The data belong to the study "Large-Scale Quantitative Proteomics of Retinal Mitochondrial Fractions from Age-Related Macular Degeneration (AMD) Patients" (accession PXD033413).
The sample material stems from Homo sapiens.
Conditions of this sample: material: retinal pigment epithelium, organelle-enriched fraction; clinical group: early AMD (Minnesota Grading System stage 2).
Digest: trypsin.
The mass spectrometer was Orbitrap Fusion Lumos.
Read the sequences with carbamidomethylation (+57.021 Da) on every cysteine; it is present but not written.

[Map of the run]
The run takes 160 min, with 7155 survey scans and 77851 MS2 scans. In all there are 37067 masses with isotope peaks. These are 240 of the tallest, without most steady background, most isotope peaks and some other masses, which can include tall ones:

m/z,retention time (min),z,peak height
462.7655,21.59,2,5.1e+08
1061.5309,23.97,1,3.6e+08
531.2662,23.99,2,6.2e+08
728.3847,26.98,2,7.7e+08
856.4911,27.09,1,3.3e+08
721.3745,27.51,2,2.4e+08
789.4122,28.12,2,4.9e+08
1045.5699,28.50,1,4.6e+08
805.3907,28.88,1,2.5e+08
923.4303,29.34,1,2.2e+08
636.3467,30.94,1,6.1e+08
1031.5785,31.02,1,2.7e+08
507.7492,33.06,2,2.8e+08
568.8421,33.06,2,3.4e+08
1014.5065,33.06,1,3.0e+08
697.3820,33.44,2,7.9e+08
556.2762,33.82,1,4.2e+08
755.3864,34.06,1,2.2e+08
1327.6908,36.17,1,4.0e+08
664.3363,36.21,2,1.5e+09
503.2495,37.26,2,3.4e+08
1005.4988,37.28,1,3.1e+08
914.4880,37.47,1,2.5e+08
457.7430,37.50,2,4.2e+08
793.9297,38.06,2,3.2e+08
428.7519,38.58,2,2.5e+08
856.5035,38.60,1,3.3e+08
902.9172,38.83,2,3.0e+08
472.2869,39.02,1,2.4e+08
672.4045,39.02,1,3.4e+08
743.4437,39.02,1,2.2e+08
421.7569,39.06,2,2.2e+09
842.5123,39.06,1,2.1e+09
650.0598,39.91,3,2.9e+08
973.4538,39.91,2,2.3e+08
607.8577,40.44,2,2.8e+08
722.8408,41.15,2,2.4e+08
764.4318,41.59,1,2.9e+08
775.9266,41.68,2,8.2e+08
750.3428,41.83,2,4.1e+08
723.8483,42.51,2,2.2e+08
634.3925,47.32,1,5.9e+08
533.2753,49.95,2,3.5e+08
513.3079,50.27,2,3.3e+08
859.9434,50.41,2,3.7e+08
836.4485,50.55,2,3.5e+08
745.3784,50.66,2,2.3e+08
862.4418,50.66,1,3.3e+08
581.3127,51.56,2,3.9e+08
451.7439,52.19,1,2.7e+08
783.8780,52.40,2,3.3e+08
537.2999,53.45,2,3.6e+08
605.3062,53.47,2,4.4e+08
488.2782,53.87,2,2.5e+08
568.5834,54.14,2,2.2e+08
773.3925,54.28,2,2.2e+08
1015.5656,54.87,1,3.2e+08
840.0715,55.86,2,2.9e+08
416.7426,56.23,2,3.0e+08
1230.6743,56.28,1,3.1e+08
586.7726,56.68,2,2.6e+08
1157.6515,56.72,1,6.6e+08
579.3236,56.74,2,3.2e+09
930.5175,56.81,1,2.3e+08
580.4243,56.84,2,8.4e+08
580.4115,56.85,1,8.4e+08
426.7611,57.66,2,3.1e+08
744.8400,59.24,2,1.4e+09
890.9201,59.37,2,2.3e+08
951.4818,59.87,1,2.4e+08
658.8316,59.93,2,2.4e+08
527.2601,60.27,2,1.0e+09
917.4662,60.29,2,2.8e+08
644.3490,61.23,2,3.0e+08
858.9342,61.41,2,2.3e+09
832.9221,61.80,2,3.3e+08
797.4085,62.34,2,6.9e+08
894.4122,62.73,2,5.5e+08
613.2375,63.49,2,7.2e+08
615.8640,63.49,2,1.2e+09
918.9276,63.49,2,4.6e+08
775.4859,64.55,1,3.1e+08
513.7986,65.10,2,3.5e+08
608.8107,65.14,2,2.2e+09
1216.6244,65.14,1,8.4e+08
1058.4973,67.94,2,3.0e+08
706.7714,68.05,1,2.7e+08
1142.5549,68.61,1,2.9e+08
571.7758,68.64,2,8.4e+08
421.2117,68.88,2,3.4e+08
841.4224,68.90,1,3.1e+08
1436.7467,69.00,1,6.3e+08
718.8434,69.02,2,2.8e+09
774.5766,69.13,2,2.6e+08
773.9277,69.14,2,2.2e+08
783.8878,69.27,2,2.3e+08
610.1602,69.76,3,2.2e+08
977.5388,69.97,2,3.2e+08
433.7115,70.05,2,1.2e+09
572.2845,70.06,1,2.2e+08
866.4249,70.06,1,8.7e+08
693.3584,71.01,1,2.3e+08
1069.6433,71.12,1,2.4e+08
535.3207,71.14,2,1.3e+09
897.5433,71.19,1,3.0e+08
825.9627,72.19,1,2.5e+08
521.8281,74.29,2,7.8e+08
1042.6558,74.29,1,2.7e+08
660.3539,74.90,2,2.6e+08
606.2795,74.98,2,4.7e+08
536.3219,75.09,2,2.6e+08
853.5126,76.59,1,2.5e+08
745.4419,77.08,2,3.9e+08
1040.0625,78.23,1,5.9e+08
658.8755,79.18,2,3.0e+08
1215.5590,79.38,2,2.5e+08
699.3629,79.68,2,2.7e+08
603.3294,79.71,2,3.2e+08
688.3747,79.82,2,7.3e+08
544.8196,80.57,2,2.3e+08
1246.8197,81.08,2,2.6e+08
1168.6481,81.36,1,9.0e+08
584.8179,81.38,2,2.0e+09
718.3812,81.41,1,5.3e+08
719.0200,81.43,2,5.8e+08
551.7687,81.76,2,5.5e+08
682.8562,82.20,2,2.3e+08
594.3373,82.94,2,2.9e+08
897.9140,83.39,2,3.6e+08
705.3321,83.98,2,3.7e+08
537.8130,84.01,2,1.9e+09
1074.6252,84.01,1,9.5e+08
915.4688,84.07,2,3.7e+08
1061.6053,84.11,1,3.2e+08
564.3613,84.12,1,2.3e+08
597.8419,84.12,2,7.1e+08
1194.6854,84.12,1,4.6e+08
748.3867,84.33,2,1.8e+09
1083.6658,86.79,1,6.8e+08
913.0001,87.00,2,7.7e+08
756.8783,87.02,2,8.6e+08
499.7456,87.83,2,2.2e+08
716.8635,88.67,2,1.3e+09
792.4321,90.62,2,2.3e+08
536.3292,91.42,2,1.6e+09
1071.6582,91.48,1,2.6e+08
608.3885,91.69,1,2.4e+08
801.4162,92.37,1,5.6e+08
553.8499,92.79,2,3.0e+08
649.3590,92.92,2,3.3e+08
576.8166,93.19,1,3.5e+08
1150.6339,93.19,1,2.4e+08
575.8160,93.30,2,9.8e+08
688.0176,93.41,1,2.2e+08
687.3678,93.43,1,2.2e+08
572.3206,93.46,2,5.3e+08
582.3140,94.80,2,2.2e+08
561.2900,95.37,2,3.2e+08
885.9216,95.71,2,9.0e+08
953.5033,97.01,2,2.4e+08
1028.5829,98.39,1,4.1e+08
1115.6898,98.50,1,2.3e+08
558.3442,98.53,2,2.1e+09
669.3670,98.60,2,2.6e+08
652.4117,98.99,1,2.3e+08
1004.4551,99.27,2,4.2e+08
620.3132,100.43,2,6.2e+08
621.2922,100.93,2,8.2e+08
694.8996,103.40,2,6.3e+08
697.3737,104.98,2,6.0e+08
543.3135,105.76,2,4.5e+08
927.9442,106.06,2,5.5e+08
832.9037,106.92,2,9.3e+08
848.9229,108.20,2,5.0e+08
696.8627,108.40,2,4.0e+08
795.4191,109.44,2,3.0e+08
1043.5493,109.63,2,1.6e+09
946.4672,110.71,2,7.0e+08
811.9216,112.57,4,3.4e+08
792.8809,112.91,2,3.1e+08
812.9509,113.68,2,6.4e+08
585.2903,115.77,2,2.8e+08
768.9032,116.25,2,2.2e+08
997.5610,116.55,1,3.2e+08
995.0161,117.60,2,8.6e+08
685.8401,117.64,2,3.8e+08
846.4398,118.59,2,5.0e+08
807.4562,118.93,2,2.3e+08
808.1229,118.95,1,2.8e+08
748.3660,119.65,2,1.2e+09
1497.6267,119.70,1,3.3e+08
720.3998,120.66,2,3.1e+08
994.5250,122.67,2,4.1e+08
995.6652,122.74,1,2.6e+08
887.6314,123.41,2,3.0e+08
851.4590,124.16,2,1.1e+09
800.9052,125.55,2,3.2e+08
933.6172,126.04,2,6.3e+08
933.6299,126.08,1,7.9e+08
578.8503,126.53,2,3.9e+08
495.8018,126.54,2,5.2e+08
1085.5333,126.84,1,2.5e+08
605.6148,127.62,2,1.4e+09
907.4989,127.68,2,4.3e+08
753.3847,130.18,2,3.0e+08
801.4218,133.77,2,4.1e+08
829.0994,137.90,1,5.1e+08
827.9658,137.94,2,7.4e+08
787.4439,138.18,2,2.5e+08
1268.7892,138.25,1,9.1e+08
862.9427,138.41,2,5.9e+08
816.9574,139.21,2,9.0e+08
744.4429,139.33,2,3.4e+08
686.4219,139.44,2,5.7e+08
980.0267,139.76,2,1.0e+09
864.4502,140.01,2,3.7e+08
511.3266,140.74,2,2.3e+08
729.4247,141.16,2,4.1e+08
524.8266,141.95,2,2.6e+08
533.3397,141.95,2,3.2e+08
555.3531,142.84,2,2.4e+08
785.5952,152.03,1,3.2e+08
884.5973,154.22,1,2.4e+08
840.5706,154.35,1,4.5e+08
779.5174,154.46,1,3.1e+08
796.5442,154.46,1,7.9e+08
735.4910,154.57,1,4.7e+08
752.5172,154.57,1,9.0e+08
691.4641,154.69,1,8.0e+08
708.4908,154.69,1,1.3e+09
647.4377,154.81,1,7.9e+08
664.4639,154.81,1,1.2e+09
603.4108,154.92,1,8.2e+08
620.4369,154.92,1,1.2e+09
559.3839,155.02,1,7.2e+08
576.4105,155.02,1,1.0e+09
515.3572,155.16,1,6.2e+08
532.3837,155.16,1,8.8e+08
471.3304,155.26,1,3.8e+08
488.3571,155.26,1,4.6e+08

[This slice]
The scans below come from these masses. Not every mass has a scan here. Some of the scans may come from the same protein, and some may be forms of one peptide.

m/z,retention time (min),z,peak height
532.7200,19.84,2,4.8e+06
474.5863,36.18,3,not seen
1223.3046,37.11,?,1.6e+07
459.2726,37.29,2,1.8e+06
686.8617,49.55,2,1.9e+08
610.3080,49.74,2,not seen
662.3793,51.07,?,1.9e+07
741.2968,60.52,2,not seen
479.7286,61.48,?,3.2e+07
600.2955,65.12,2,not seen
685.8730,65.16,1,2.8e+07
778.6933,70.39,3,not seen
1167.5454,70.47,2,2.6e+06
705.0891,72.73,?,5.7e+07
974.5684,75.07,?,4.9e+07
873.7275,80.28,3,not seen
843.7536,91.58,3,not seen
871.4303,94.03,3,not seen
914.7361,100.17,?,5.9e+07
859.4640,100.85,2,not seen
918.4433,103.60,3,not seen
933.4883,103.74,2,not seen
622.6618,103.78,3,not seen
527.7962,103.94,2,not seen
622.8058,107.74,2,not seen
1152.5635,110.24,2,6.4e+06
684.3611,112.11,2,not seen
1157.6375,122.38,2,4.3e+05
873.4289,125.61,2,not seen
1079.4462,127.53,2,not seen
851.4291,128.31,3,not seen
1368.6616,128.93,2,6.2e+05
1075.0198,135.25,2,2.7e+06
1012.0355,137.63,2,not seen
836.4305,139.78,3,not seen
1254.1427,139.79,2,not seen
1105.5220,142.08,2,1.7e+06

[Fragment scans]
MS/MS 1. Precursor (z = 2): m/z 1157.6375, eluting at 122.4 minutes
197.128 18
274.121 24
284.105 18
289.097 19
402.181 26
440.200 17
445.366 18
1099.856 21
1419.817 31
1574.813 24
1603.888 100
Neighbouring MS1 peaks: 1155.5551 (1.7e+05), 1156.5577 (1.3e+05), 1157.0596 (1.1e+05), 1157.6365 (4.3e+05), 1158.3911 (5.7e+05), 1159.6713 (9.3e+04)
Suggested sequence: LCQPVLPSPACQLVLHQILK [weak, 60%]
From: Melanocyte protein PMEL (PMEL, P40967), if the peptide is right
Annotation:
internal-PV: 197.128
b2: 274.121
internal-CQ: 289.097
b3: 402.181
y12: 1419.817
y14: 1603.888

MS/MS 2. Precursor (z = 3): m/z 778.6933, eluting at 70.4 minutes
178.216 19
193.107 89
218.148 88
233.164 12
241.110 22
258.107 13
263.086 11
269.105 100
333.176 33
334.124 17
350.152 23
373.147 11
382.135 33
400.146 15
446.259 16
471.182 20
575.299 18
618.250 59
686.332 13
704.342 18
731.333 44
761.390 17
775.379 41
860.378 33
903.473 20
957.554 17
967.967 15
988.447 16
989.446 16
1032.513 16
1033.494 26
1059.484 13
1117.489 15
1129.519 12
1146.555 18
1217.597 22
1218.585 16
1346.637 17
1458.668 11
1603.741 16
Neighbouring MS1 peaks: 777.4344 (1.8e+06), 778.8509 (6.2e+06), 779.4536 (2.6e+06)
Suggested sequence: HMMAFIEQEANEKAEEIDAK [very strong, 99%]
From: V-type proton ATPase subunit E 1 (ATP6V1E1, P36543) (or a close relative)
Annotation:
y2: 218.148
a2: 241.110
internal-EQ: 258.107
internal-MM: 263.086
b2: 269.105
y3: 333.176
internal-MMA: 334.124
internal-MAF: 350.152
b3-18: 382.135
b3: 400.146
y4: 446.259
b4: 471.182
y5: 575.299
b5: 618.250
y6-18: 686.332
y6: 704.342
b6: 731.333
y7: 775.379
b7: 860.378
y8: 903.473
y17^2+: 967.967
y9: 1032.513
y18^2+: 1033.494
y10: 1146.555
y11: 1217.597
y12: 1346.637
y14: 1603.741

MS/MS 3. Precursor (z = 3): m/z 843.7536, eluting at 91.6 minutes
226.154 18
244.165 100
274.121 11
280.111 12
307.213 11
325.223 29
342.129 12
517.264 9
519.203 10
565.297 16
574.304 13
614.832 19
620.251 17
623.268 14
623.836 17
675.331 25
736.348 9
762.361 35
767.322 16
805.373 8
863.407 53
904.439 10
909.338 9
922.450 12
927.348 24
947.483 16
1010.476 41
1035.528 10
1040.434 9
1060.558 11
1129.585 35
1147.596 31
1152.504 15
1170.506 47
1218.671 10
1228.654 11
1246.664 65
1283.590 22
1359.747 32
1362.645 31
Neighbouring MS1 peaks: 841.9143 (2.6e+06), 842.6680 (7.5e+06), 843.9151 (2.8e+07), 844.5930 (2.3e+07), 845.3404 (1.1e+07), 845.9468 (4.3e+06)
Suggested sequence: KPVPPSPEDLSVICFTSGTTGDPK [very strong, 99%]
From: Long-chain-fatty-acid--CoA ligase 5 (ACSL5, Q9ULC5)
Annotation:
b2: 226.154
y2: 244.165
internal-IC: 274.121
b3-18: 307.213
b3: 325.223
internal-PED: 342.129
y5: 517.264
b11-18^2+: 565.297
b11^2+: 574.304
b12-18^2+: 614.832
internal-PPSPED: 623.268
b12^2+: 623.836
y7: 675.331
y8: 762.361
y9: 863.407
b9: 947.483
y10: 1010.476
b10: 1060.558
b11-18: 1129.585
b11: 1147.596
y11-18: 1152.504
y11: 1170.506
a12: 1218.671
b12-18: 1228.654
b12: 1246.664
y12: 1283.590
b13: 1359.747

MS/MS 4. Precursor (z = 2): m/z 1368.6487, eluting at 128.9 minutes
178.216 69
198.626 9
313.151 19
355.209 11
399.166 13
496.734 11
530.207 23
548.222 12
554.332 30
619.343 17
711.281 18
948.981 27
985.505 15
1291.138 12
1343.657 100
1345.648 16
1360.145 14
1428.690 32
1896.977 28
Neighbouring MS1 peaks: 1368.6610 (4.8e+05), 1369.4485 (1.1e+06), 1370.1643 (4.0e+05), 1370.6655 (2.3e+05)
Suggested sequence: (-17.03)-QAFSMYEPGSALKPFGGPPGDELTTR [weak, 60%]
From: ARF GTPase-activating protein GIT1 (GIT1, Q9Y2X7), if the peptide is right
Annotation:
internal-PGSA: 313.151
b4-18: 399.166
b5-18: 530.207
b5: 548.222
internal-PGSALK: 554.332
y5: 619.343
b6: 711.281
y19^2+: 948.981
y9: 985.505
y13: 1343.657
precursor-17^2+: 1360.145
y19: 1896.977

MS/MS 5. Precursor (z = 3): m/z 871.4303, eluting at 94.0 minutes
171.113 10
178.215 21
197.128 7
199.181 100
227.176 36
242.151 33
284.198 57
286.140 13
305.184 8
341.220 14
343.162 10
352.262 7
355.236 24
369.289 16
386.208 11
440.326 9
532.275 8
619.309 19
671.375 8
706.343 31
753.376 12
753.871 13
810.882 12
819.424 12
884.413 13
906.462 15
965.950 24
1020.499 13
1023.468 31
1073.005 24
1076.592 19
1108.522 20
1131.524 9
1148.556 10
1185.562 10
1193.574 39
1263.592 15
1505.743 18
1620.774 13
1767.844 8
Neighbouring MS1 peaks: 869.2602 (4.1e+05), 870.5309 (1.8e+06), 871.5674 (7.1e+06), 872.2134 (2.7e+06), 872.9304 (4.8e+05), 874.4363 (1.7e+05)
Suggested sequence: LIGLAVDYFDGGKDQNSLSSEQQK [very strong, 99%]
From: Lysophospholipid acyltransferase 5 (LPCAT3, Q6P1A2)
Annotation:
internal-IG: 171.113
a2: 199.181
b2: 227.176
internal-GLA: 242.151
b3: 284.198
internal-AVD: 286.140
internal-GLAV: 341.220
internal-IGLA: 355.236
y3-17: 386.208
y4: 532.275
y5: 619.309
y6: 706.343
y14^2+: 753.376
y14^2+ isotope: 753.871
y15^2+: 810.882
y7: 819.424
y16^2+: 884.413
y8: 906.462
y17^2+: 965.950
y9: 1020.499
y18^2+: 1023.468
y19^2+: 1073.005
y20^2+: 1108.522
y10-17: 1131.524
y10: 1148.556
y22^2+: 1193.574
y11: 1263.592
y14: 1505.743
y15: 1620.774
y16: 1767.844

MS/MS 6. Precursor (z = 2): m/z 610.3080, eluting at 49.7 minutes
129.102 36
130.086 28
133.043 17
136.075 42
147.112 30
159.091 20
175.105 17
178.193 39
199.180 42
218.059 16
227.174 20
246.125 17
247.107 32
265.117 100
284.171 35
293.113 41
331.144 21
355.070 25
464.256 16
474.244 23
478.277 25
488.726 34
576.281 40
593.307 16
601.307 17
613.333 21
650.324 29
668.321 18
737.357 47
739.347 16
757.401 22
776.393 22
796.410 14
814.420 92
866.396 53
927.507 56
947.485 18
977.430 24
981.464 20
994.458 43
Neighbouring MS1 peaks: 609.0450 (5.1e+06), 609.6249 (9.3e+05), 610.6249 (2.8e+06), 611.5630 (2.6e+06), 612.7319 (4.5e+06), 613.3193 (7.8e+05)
Suggested sequence: EYLGSCLLHK [very strong, 99%]
From: Long-chain-fatty-acid--CoA ligase 5 (ACSL5, Q9ULC5)
Annotation:
y1-18: 129.102
y1-17: 130.086
imm C(cam): 133.043
imm Y: 136.075
y1: 147.112
a2: 265.117
y2: 284.171
b2: 293.113
y8^2+: 464.256
precursor-18^2+: 601.307
y6: 757.401
y7-18: 796.410
y7: 814.420
y8: 927.507

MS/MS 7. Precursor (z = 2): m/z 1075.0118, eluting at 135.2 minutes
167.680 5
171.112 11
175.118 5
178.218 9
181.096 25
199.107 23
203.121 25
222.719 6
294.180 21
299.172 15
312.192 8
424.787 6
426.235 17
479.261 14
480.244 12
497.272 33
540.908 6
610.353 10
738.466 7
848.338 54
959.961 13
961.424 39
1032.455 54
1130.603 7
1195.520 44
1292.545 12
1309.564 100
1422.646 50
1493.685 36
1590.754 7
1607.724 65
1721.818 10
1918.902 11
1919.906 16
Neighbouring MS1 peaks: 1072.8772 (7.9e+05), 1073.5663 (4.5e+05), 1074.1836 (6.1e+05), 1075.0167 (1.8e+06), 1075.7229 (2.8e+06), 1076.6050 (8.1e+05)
Suggested sequence: MVPTINAINYALGN(-17.03)EMVCR [moderate, 70%]
From: RPE-retinal G protein-coupled receptor (RGR, P47804), if the peptide is right
Annotation:
internal-LG: 171.112
y1: 175.118
internal-PT-18: 181.096
internal-PT: 199.107
a2: 203.121
internal-PTI-18: 294.180
internal-INA: 299.172
internal-PTI: 312.192
internal-PTIN: 426.235
internal-PTINA: 497.272
internal-PTINAI: 610.353
y7: 848.338
y17^2+: 959.961
y8: 961.424
y9: 1032.455
y10: 1195.520
y11-17: 1292.545
y11: 1309.564
y12: 1422.646
y13: 1493.685
y14: 1607.724
y17: 1918.902
y17 isotope: 1919.906

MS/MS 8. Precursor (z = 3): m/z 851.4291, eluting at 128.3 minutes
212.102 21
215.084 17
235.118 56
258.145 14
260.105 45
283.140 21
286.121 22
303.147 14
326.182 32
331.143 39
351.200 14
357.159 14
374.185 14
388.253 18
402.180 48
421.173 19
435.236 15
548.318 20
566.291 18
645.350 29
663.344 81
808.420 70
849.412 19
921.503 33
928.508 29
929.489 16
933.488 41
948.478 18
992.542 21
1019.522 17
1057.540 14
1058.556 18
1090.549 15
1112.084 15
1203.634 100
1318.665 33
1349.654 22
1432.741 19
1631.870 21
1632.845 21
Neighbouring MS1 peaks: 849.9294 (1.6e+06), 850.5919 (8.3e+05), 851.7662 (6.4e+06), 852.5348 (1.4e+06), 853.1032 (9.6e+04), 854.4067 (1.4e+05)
Suggested sequence: AGMAAVADPHSLLDPNAIYQELQK [very strong, 99%]
From: Long-chain fatty acid transport protein 1 (SLC27A1, Q6PCB7)
Annotation:
internal-PN: 212.102
internal-PH: 235.118
y2-17: 258.145
b3: 260.105
internal-PNA: 283.140
a4: 303.147
b4: 331.143
a5: 374.185
y3: 388.253
b5: 402.180
internal-YQE: 421.173
internal-PHSL: 435.236
internal-PHSLL: 548.318
y5: 645.350
internal-PHSLLD: 663.344
y6: 808.420
y7: 921.503
y16^2+: 933.488
y8: 992.542
y10: 1203.634
y11: 1318.665
b14: 1349.654
y14: 1631.870

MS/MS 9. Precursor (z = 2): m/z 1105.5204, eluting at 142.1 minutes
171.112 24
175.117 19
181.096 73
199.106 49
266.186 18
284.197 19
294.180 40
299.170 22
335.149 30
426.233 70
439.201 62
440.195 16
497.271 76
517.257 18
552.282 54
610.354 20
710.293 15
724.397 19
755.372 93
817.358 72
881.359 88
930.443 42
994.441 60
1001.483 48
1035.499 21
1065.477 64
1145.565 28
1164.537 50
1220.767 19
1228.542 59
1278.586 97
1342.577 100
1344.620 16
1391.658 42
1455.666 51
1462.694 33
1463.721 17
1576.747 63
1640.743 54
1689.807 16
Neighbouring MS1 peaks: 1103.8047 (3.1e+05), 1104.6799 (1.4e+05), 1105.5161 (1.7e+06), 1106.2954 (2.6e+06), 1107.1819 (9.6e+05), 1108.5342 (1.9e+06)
Suggested sequence: (+27.99)-MVPTINAINYALGNEM(+15.99)VCR [weak, 60%]; else MVPT(+27.99)INAINYALGNEM(+15.99)VCR [very weak, 30%]
Localization is not certain.
From: RPE-retinal G protein-coupled receptor (RGR, P47804)
Annotation under the best match:
internal-LG: 171.112
y1: 175.117
internal-PT-18: 181.096
internal-PT: 199.106
internal-INA: 299.170
y2: 335.149
internal-PTIN: 426.233
b4-18: 439.201
internal-PTINA: 497.271
y4-64: 517.257
b5-18: 552.282
internal-PTINAI: 610.354
y5: 710.293
b7: 755.372
y7-64: 817.358
y7: 881.359
y8-64: 930.443
y8: 994.441
y9-64: 1001.483
y9: 1065.477
b10: 1145.565
y10-64: 1164.537
y10: 1228.542
y11-64: 1278.586
y11: 1342.577
y12: 1455.666
y14-64: 1576.747
y14: 1640.743

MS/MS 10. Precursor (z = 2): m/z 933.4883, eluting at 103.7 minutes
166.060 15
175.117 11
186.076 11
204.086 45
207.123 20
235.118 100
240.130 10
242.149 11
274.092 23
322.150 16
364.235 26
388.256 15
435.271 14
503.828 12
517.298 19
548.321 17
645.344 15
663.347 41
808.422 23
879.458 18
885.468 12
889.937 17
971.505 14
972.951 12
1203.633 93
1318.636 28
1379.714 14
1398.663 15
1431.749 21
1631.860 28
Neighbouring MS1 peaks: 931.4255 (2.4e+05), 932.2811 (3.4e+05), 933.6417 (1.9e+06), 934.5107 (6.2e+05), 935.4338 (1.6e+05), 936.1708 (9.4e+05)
Relative to scan 8, this peptide measures about 686.30 Da lighter. Recurring here: scan 8's y3, y5, y6, y10 and y14. Moved by the same mass: scan 8's b14 to 663.347 (b6 here).
Suggested sequence: PHSLLDPNAIYQELQK [very strong, 99%]
From: Long-chain fatty acid transport protein 1 (SLC27A1, Q6PCB7)
Annotation:
a2: 207.123
b2: 235.118
internal-LQ: 242.149
b3: 322.150
y3: 388.256
y4: 517.298
b5: 548.321
y5: 645.344
b6: 663.347
y6: 808.422
y10: 1203.633
y12: 1431.749
y14: 1631.860

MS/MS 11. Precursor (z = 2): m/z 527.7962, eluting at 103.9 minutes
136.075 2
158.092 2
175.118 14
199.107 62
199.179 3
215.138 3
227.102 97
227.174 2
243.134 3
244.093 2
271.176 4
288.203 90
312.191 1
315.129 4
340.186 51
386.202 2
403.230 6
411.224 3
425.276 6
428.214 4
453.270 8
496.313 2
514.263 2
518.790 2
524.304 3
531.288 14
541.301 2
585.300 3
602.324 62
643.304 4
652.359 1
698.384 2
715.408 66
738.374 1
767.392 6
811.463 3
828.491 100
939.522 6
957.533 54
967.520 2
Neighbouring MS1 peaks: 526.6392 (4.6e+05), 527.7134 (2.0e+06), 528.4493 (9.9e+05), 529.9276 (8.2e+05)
Suggested sequence: PELKLDPSR [weak, 55%]; else EPLLKDPSR [very weak, 10%]
Annotation under the best match:
y1-17: 158.092
y1: 175.118
a2: 199.107
internal-EL-28: 215.138
b2: 227.102
internal-EL: 243.134
a3: 312.191
b3: 340.186
precursor-18^2+: 518.790
y6-17: 698.384
y6: 715.408
y7-17: 811.463
y7: 828.491
y8-18: 939.522
y8: 957.533

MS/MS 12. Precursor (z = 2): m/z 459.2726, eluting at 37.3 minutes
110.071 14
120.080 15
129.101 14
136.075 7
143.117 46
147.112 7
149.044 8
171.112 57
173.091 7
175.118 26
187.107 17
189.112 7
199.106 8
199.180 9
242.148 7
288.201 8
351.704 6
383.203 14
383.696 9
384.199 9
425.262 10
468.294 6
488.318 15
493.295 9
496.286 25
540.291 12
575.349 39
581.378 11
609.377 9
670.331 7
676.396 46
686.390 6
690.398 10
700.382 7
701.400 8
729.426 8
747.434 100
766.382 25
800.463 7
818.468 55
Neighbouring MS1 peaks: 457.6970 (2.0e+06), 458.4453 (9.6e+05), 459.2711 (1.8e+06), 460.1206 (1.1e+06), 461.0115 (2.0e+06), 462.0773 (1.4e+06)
Suggested sequence: VAATSSLLR [very strong, 99%]
From: RPE-retinal G protein-coupled receptor (RGR, P47804)
Annotation:
a2: 143.117
b2: 171.112
internal-AT: 173.091
y1: 175.118
b3: 242.148
y2: 288.201
y4: 488.318
y5: 575.349
y6: 676.396
y7-18: 729.426
y7: 747.434
y8-18: 800.463
y8: 818.468

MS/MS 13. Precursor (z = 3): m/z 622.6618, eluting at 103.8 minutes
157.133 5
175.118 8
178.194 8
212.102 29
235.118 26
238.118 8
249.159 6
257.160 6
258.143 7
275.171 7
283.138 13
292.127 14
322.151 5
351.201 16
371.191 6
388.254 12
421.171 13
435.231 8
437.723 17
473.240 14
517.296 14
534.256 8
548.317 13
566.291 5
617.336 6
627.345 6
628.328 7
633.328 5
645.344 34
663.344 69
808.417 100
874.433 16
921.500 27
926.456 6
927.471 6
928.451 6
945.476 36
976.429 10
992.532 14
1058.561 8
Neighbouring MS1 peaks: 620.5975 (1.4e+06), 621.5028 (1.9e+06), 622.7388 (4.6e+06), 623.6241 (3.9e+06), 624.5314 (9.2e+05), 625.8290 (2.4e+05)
Same neutral mass as scan 10, at another charge and at about the same time. Recurring here: scan 10's b2, b3, b5, b6, y3, y4 and y6.
Suggested sequence: PHSLLDPNAIYQELQK [very strong, 99%]
From: Long-chain fatty acid transport protein 1 (SLC27A1, Q6PCB7)
Annotation:
internal-PN: 212.102
b2: 235.118
y2-18: 257.160
y2-17: 258.143
y2: 275.171
internal-PNA: 283.138
internal-YQ: 292.127
b3: 322.151
internal-QEL: 371.191
y3: 388.254
internal-YQE: 421.171
b4: 435.231
b8^2+: 437.723
b9^2+: 473.240
y4: 517.296
internal-IYQE: 534.256
b5: 548.317
y5-18: 627.345
y5-17: 628.328
b6: 663.344
y6: 808.417
b8: 874.433
y7: 921.500
b9-18: 927.471
b9-17: 928.451
b9: 945.476
y8: 992.532
b10: 1058.561

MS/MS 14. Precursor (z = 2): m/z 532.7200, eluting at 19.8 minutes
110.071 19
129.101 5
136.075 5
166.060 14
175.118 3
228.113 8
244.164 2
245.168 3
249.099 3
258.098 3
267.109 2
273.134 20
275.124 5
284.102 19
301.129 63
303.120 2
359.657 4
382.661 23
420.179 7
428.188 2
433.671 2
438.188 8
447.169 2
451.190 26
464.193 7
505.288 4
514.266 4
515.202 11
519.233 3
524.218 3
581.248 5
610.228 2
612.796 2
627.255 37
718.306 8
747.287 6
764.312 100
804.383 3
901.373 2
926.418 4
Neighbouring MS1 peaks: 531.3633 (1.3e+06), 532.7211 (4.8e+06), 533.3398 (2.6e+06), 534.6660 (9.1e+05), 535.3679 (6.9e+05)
Suggested sequence: YHHYCT(+27.99)R [strong, 90%]
From: RPE-retinal G protein-coupled receptor (RGR, P47804)
Annotation:
imm H: 110.071
imm Y: 136.075
y1: 175.118
a2: 273.134
internal-HH: 275.124
b2: 301.129
y5^2+: 382.661
b3-18: 420.179
b3: 438.188
y3-17: 447.169
y6^2+: 451.190
y3: 464.193
y4-17: 610.228
y4: 627.255
y5-17: 747.287
y5: 764.312
y6: 901.373

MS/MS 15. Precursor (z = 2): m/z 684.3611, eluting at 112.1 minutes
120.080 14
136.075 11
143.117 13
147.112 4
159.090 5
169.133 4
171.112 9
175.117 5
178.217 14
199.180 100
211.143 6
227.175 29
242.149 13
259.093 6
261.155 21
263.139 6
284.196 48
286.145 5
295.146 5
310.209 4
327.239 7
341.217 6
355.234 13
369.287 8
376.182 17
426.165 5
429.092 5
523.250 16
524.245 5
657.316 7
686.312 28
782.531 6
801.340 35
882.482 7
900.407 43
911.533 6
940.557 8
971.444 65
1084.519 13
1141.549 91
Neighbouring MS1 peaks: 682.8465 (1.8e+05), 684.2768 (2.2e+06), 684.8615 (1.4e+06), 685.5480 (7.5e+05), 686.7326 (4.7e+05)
Suggested sequence: LIGLAVDYFDGGK [very strong, 99%]
From: Lysophospholipid acyltransferase 5 (LPCAT3, Q6P1A2)
Annotation:
imm F: 120.080
imm Y: 136.075
internal-IG-28: 143.117
y1: 147.112
internal-IG: 171.112
a2: 199.180
b2: 227.175
internal-GLA: 242.149
y3: 261.155
b3: 284.196
internal-GLAV: 341.217
internal-IGLA: 355.234
y4: 376.182
internal-DYF: 426.165
y5: 523.250
y6: 686.312
y7: 801.340
y8: 900.407
y9: 971.444
y10: 1084.519
y11: 1141.549

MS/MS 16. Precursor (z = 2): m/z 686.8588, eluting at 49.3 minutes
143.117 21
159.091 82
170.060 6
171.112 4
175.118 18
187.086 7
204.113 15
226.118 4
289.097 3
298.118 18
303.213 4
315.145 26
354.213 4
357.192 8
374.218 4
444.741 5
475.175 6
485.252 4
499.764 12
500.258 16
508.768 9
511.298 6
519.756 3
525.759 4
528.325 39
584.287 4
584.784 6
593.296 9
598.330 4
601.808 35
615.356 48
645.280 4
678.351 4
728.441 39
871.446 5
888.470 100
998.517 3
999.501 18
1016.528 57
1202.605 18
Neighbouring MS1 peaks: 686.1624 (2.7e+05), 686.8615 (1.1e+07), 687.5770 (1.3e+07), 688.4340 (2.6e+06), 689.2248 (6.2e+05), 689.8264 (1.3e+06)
Suggested sequence: GIWQCLSPQKR [very strong, 99%]
From: RPE-retinal G protein-coupled receptor (RGR, P47804)
Annotation:
a2: 143.117
imm W: 159.091
b2: 171.112
y1: 175.118
internal-PQ: 226.118
internal-QC: 289.097
y2: 303.213
internal-WQ: 315.145
internal-PQK: 354.213
b3: 357.192
y7^2+: 444.741
internal-WQC: 475.175
b4: 485.252
y8-18^2+: 499.764
y8-17^2+: 500.258
y8^2+: 508.768
y4-17: 511.298
y4: 528.325
y9-17^2+: 593.296
y5-17: 598.330
y9^2+: 601.808
y5: 615.356
b5: 645.280
precursor-17^2+: 678.351
y6: 728.441
y7-17: 871.446
y7: 888.470
y8-18: 998.517
y8-17: 999.501
y8: 1016.528
y9: 1202.605

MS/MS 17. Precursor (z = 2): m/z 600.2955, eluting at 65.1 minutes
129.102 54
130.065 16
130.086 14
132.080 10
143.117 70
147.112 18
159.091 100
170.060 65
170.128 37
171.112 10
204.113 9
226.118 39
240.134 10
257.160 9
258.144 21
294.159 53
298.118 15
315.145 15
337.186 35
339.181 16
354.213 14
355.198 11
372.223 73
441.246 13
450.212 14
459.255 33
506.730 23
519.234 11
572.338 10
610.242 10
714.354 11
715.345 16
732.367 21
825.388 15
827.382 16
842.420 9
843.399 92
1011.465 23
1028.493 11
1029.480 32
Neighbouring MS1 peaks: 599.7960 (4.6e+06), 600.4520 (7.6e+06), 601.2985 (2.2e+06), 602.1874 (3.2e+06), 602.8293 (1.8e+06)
Relative to scan 16, the neutral mass is about 173.13 Da lighter. Recurring here: scan 16's b2. Shifted by that mass: that scan's y8 to 843.399 (y7 here), y9 to 1029.480 (y8 here).
Suggested sequence: GIWQ(-17.03)CLSPQK [moderate, 75%]
From: RPE-retinal G protein-coupled receptor (RGR, P47804), if the peptide is right
Annotation:
y1-18: 129.102
y1-17: 130.086
a2: 143.117
y1: 147.112
imm W: 159.091
b2: 171.112
internal-PQ: 226.118
y2-18: 257.160
y2-17: 258.144
internal-WQ(-17.03): 298.118
b3-18: 339.181
y3-18: 354.213
y3-17: 355.198
y3: 372.223
y4-18: 441.246
b4-18: 450.212
y4: 459.255
y8-17^2+: 506.730
y5: 572.338
b5-18: 610.242
y6-18: 714.354
y6-17: 715.345
y6: 732.367
y7-18: 825.388
y7: 843.399
y8-18: 1011.465
y8: 1029.480

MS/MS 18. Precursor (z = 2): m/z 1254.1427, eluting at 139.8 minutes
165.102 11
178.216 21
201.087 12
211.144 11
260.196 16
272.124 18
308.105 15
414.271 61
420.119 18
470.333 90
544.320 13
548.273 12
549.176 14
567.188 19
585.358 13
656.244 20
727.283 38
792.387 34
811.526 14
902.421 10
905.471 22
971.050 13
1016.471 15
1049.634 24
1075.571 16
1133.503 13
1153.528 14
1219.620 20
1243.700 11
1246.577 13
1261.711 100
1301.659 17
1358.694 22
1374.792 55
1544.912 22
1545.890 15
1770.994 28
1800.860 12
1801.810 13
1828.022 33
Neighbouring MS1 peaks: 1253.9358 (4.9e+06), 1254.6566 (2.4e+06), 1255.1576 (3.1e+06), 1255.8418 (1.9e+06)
Suggested sequence: FCSGDLGPEGILPDTHLLDPLLK [very strong, 99%]
From: Long-chain fatty acid transport protein 1 (SLC27A1, Q6PCB7)
Annotation:
internal-LP: 211.144
y2: 260.196
b2: 308.105
internal-CSGD: 420.119
y4: 470.333
b5-18: 549.176
b5: 567.188
y5: 585.358
y7: 811.526
y18^2+: 971.050
y9: 1049.634
b11: 1133.503
y11-18: 1243.700
b12: 1246.577
y11: 1261.711
y12: 1374.792
y14: 1544.912
y16: 1770.994
y17: 1828.022

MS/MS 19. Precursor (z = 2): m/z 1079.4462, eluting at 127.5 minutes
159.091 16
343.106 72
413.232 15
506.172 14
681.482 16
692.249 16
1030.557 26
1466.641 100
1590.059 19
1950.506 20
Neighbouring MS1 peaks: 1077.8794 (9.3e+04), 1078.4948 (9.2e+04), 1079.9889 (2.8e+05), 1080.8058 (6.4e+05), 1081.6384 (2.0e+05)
Suggested sequence: CAQ(-17.03)YWPDQGCWTYGNIR [weak, 40%]
From: Receptor-type tyrosine-protein phosphatase alpha (PTPRA, P18433), if the peptide is right
Annotation:
imm W: 159.091
b3: 343.106
b4: 506.172
b5: 692.249
y12: 1466.641

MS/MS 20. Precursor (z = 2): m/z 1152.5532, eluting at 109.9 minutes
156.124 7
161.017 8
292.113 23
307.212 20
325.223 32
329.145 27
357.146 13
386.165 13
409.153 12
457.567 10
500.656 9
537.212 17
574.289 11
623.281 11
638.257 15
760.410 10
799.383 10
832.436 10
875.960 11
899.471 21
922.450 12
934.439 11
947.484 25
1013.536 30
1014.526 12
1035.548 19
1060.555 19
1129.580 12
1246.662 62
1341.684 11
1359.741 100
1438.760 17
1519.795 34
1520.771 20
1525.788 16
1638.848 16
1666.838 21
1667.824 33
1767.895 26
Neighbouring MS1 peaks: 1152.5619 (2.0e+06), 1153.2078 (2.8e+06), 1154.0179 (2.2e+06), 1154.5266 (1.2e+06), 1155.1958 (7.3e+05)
Compared with scan 3, this peptide measures about 225.15 Da lighter. The peaks in common include that scan's b3, b9, b10, b12 and b13. Shifted by that mass: that scan's y5 to 292.113 (y3 here), y8 to 537.212 (y6 here), y9 to 638.257 (y7 here).
Suggested sequence: KPVPPSPEDLSVICFTSGTTGD [strong, 90%]
From: Long-chain-fatty-acid--CoA ligase 5 (ACSL5, Q9ULC5)
Annotation:
y3: 292.113
b3-18: 307.212
b3: 325.223
internal-CFT: 409.153
y6: 537.212
y7: 638.257
b9: 947.484
b10: 1060.555
b11-18: 1129.580
b12: 1246.662
b13: 1359.741
b14: 1519.795
a15: 1638.848
b15: 1666.838
b16: 1767.895

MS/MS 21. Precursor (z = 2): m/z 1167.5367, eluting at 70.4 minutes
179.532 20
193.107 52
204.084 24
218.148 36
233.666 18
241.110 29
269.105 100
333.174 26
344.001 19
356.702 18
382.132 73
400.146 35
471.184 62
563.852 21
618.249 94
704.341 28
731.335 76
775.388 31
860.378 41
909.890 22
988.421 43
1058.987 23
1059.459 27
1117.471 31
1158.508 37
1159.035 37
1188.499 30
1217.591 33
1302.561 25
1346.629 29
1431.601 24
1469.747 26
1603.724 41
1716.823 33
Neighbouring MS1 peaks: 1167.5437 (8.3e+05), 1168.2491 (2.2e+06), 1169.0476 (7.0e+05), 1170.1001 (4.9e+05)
Same neutral mass as scan 2, in a different charge state and at about the same time. Recurring here: scan 2's b7, y2, y3, y6, y7, y11, y12 and y14.
Suggested sequence: HMMAFIEQEANEKAEEIDAK [very strong, 99%]
From: V-type proton ATPase subunit E 1 (ATP6V1E1, P36543) (or a close relative)
Annotation:
y2: 218.148
a2: 241.110
b2: 269.105
y3: 333.174
b3-18: 382.132
b3: 400.146
b4: 471.184
b5: 618.249
y6: 704.341
b6: 731.335
y7: 775.388
b7: 860.378
b8: 988.421
b18^2+: 1058.987
b9: 1117.471
precursor-18^2+: 1158.508
precursor-17^2+: 1159.035
b10: 1188.499
y11: 1217.591
b11: 1302.561
y12: 1346.629
b12: 1431.601
y14: 1603.724
y15: 1716.823

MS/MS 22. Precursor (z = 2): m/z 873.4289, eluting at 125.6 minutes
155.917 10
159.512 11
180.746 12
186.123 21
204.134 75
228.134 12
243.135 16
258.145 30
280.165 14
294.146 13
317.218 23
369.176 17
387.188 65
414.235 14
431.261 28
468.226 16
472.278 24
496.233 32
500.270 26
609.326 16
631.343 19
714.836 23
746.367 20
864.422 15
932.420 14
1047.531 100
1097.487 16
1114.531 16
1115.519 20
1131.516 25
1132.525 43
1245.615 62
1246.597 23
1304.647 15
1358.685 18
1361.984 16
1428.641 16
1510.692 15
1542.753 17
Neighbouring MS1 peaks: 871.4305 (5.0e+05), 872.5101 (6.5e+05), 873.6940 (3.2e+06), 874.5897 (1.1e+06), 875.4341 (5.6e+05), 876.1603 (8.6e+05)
Suggested sequence: SGIEILSLYDAENLGK + an aluminium ion in place of three protons (+23.958 Da) (site open) [weak, 40%]
From: Long-chain-fatty-acid--CoA ligase 5 (ACSL5, Q9ULC5), if the peptide is right
Annotation:
y2-18: 186.123
y2: 204.134
b3: 258.145
y3: 317.218
b4-18: 369.176
b4: 387.188
y4-17: 414.235
y4: 431.261
a5: 472.278
b5: 500.270
y6: 631.343
precursor-18^2+: 864.422
b10: 1115.519
y11: 1246.597

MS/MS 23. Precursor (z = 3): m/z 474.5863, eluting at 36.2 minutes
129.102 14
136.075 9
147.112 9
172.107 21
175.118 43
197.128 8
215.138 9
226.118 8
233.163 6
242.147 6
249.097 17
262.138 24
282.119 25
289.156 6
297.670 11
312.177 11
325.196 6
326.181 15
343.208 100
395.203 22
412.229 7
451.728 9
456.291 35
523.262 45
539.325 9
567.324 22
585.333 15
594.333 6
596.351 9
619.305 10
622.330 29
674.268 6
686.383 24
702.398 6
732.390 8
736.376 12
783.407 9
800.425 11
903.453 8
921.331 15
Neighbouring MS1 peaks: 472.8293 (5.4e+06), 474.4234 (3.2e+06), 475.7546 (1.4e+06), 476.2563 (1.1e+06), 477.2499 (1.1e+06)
Suggested sequence: SGHLQVNTT(+27.99)LPAR [strong, 90%]
From: RPE-retinal G protein-coupled receptor (RGR, P47804)
Annotation:
y3^2+: 172.107
y1: 175.118
internal-LQ: 242.147
b5^2+: 262.138
b3: 282.119
y3-18: 325.196
y3-17: 326.181
y3: 343.208
b4: 395.203
y4: 456.291
b5: 523.262
y5-18: 567.324
y5: 585.333
a6: 594.333
b6: 622.330
y6: 686.383
b7: 736.376
y7: 800.425

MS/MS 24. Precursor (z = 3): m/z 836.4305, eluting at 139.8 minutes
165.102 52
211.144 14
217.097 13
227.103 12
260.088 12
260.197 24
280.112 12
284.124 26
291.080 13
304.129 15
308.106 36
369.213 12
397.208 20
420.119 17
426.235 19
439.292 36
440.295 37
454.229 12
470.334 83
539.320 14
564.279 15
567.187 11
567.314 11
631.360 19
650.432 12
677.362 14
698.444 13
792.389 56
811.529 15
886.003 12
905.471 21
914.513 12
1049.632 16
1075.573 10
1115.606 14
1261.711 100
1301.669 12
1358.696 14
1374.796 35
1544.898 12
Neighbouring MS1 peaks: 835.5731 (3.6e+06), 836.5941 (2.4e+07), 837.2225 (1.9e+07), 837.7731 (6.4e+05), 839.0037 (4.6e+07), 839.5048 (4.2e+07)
Same neutral mass as scan 18, at another charge and at about the same time. Recurring here: that scan's b5, y2, y4, y7, y9, y11, y12 and y14.
Suggested sequence: FCSGDLGPEGILPDTHLLDPLLK [very strong, 99%]
From: Long-chain fatty acid transport protein 1 (SLC27A1, Q6PCB7)
Annotation:
internal-LP: 211.144
internal-PE: 227.103
internal-SGD: 260.088
y2: 260.197
a2: 280.112
internal-GPE: 284.124
b2: 308.106
internal-LGPE: 397.208
internal-CSGD: 420.119
y4: 470.334
internal-PDTHL: 564.279
b5: 567.187
y11^2+: 631.360
internal-PDTHLL: 677.362
y6: 698.444
y7: 811.529
y16^2+: 886.003
y17^2+: 914.513
y9: 1049.632
y11: 1261.711
y12: 1374.796
y14: 1544.898

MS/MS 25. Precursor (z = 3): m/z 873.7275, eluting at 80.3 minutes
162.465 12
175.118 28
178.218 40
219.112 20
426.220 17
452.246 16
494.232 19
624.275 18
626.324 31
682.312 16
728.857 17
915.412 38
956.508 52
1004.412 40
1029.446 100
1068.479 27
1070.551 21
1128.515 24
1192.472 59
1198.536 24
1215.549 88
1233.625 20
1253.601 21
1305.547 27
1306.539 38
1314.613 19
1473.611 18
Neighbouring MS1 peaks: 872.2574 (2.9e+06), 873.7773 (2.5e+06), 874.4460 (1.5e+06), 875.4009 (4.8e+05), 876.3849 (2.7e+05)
Suggested sequence: YMN(+0.98)GHSDVVMGLVSVNCESLHNR [moderate, 75%]
From: Cystathionine gamma-lyase (CTH, P32929), if the peptide is right
Annotation:
y1: 175.118
y3: 426.220
y7: 915.412
b9: 1004.412
y8: 1029.446
y9: 1128.515
b11: 1192.472
y10-17: 1198.536
y10: 1215.549
b12: 1305.547
b12 isotope: 1306.539
y11: 1314.613

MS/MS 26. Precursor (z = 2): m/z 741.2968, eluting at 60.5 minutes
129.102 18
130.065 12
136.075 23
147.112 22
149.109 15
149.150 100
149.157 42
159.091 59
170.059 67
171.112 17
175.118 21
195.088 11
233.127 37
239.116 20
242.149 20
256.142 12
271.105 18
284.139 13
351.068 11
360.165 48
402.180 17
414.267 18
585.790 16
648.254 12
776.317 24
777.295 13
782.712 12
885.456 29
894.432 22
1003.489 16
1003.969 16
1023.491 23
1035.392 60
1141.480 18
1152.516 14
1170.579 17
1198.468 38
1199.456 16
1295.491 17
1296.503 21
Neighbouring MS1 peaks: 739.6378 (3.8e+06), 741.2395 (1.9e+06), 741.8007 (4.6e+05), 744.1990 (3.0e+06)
Suggested sequence: WPYGSDGCQAHGF [strong, 90%]
From: RPE-retinal G protein-coupled receptor (RGR, P47804)
Annotation:
imm Y: 136.075
imm W: 159.091
a2: 256.142
b2: 284.139
y3: 360.165
y12^2+: 648.254
y7: 776.317
y10: 1035.392
y11: 1198.468
y12: 1295.491
y12 isotope: 1296.503

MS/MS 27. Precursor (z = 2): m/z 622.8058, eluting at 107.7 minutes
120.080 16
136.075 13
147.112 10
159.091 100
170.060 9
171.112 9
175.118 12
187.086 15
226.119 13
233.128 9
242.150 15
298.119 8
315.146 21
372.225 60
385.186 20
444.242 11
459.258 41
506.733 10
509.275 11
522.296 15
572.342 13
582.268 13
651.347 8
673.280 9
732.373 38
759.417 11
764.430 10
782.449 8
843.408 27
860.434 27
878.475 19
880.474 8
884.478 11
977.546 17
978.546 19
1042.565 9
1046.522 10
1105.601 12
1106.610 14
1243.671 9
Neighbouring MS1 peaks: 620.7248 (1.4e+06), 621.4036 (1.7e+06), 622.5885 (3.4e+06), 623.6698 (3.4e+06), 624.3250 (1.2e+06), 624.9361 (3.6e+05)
Suggested sequence: (+27.99)-GIWQCLSPQK [strong, 85%]
From: RPE-retinal G protein-coupled receptor (RGR, P47804)
Annotation:
y1: 147.112
imm W: 159.091
a2: 171.112
internal-PQ: 226.119
internal-WQ: 315.146
y3: 372.225
b3: 385.186
y4: 459.258
y5: 572.342
b5: 673.280
y6: 732.373
y7-17: 843.408
y7: 860.434
y8: 1046.522

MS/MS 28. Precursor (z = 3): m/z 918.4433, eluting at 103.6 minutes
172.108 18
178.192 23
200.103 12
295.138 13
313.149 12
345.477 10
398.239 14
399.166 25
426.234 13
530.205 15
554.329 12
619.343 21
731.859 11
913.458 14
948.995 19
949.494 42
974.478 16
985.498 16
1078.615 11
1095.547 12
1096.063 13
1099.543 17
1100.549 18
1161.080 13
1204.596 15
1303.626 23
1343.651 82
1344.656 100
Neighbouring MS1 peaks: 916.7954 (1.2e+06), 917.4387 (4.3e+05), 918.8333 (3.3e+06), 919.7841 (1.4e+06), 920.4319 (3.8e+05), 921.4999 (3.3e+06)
Suggested sequence: QAFSMYEPGSALKPFGGPPGDELTTR [weak, 60%]
From: ARF GTPase-activating protein GIT1 (GIT1, Q9Y2X7), if the peptide is right
Annotation:
a2: 172.108
b2: 200.103
internal-PGSA: 313.149
internal-PGSAL: 426.234
internal-PGSALK: 554.329
y5: 619.343
y19^2+: 948.995
y19^2+ isotope: 949.494
y9: 985.498
y11: 1099.543
y11 isotope: 1100.549
y13: 1343.651
y13 isotope: 1344.656

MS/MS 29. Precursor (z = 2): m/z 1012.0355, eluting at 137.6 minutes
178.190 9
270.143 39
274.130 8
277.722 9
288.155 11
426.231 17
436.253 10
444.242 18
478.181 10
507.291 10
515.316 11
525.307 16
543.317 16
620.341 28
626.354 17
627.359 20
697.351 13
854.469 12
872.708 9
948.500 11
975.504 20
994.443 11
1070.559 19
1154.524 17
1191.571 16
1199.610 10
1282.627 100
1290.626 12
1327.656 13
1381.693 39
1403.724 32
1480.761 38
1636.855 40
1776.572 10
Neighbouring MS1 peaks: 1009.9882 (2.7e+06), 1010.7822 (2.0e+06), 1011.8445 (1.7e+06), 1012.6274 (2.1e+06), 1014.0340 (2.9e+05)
Suggested sequence: SSLVGVVVPDTDVLPSFAAK, carrying a sodium ion in place of a proton (+21.982 Da) at an undetermined site [strong, 90%]
From: Long-chain-fatty-acid--CoA ligase 5 (ACSL5, Q9ULC5)
Annotation:
b3-18: 270.143
b3: 288.155
b5-18: 426.231
y4: 436.253
b5: 444.242
a6: 515.316
b6-18: 525.307
b6: 543.317
y6: 620.341
y10: 1070.559
b12: 1191.571
y12: 1282.627
y13: 1381.693
b14: 1403.724
y14: 1480.761
y16: 1636.855

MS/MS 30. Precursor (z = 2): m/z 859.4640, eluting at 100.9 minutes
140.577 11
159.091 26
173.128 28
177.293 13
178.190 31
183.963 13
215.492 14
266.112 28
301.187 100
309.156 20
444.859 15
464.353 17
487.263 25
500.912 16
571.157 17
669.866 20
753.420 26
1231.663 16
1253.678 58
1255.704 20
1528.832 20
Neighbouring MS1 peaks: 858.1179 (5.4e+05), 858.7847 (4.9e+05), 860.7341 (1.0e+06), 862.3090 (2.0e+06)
Suggested sequence: (-17.03)-QGPAKPEVLSIQWPGK [strong, 90%]
From: N-terminal EF-hand calcium-binding protein 1 (NECAB1, Q8N987)
Annotation:
imm W: 159.091
b3: 266.112
y3: 301.187
y4: 487.263
b12: 1231.663
y11: 1253.678

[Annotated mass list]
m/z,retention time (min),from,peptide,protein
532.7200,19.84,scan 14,YHHYCT(+27.99)R,RGR
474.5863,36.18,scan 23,SGHLQVNTT(+27.99)LPAR,RGR
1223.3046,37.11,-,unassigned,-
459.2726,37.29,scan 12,VAATSSLLR,RGR
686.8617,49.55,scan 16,GIWQCLSPQKR,RGR
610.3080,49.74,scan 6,EYLGSCLLHK,ACSL5
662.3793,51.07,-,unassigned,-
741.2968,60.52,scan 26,WPYGSDGCQAHGF,RGR
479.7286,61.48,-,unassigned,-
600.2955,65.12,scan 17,GIWQ(-17.03)CLSPQK (uncertain),"RGR, if the peptide is right"
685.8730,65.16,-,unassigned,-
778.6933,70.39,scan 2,HMMAFIEQEANEKAEEIDAK,ATP6V1E1 (or a close relative)
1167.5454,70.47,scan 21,HMMAFIEQEANEKAEEIDAK,ATP6V1E1 (or a close relative)
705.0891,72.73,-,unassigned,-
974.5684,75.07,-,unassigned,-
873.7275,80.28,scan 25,YMN(+0.98)GHSDVVMGLVSVNCESLHNR (uncertain),"CTH, if the peptide is right"
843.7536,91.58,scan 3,KPVPPSPEDLSVICFTSGTTGDPK,ACSL5
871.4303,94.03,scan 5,LIGLAVDYFDGGKDQNSLSSEQQK,LPCAT3
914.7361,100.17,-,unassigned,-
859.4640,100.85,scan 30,(-17.03)-QGPAKPEVLSIQWPGK,NECAB1
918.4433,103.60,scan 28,QAFSMYEPGSALKPFGGPPGDELTTR (uncertain),"GIT1, if the peptide is right"
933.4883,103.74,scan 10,PHSLLDPNAIYQELQK,SLC27A1
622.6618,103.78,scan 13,PHSLLDPNAIYQELQK,SLC27A1
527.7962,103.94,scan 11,PELKLDPSR (uncertain),-
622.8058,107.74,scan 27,(+27.99)-GIWQCLSPQK,RGR
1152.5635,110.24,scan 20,KPVPPSPEDLSVICFTSGTTGD,ACSL5
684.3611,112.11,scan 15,LIGLAVDYFDGGK,LPCAT3
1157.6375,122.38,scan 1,LCQPVLPSPACQLVLHQILK (uncertain),"PMEL, if the peptide is right"
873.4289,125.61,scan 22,SGIEILSLYDAENLGK with an aluminium ion in place of three protons (+23.958 Da); the site is not settled (only a guess),"ACSL5, if the peptide is right"
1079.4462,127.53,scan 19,CAQ(-17.03)YWPDQGCWTYGNIR (only a guess),"PTPRA, if the peptide is right"
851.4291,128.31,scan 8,AGMAAVADPHSLLDPNAIYQELQK,SLC27A1
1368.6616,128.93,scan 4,(-17.03)-QAFSMYEPGSALKPFGGPPGDELTTR (uncertain),"GIT1, if the peptide is right"
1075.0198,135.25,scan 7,MVPTINAINYALGN(-17.03)EMVCR (uncertain),"RGR, if the peptide is right"
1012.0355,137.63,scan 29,"SSLVGVVVPDTDVLPSFAAK and a sodium ion in place of a proton (+21.982 Da), position not fixed by the fragments",ACSL5
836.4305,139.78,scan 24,FCSGDLGPEGILPDTHLLDPLLK,SLC27A1
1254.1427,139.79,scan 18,FCSGDLGPEGILPDTHLLDPLLK,SLC27A1
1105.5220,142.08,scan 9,(+27.99)-MVPTINAINYALGNEM(+15.99)VCR (site uncertain),RGR

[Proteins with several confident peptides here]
- Scans 3, 6, 20 and 29: 4 peptides of Long-chain-fatty-acid--CoA ligase 5 (ACSL5, Q9ULC5). These scans cover residues 116-125, 246-269 and 580-599 of its 683 residues. Scan 22 may belong here too.
- Scans 5 and 15: 2 peptides of Lysophospholipid acyltransferase 5 (LPCAT3, Q6P1A2). These scans cover residues 152-175 of its 487 residues.
- Scans 8, 10, 13, 18 and 24: 3 peptides of Long-chain fatty acid transport protein 1 (SLC27A1, Q6PCB7). These scans cover residues 203-225 and 551-574 of its 646 residues.
- Scans 9, 12, 14, 16, 23, 26 and 27: 7 peptides of RPE-retinal G protein-coupled receptor (RGR, P47804). These scans cover residues 71-79, 81-93, 114-120, 206-218 and 256-285 of its 291 residues. Scans 7 and 17 may belong here too.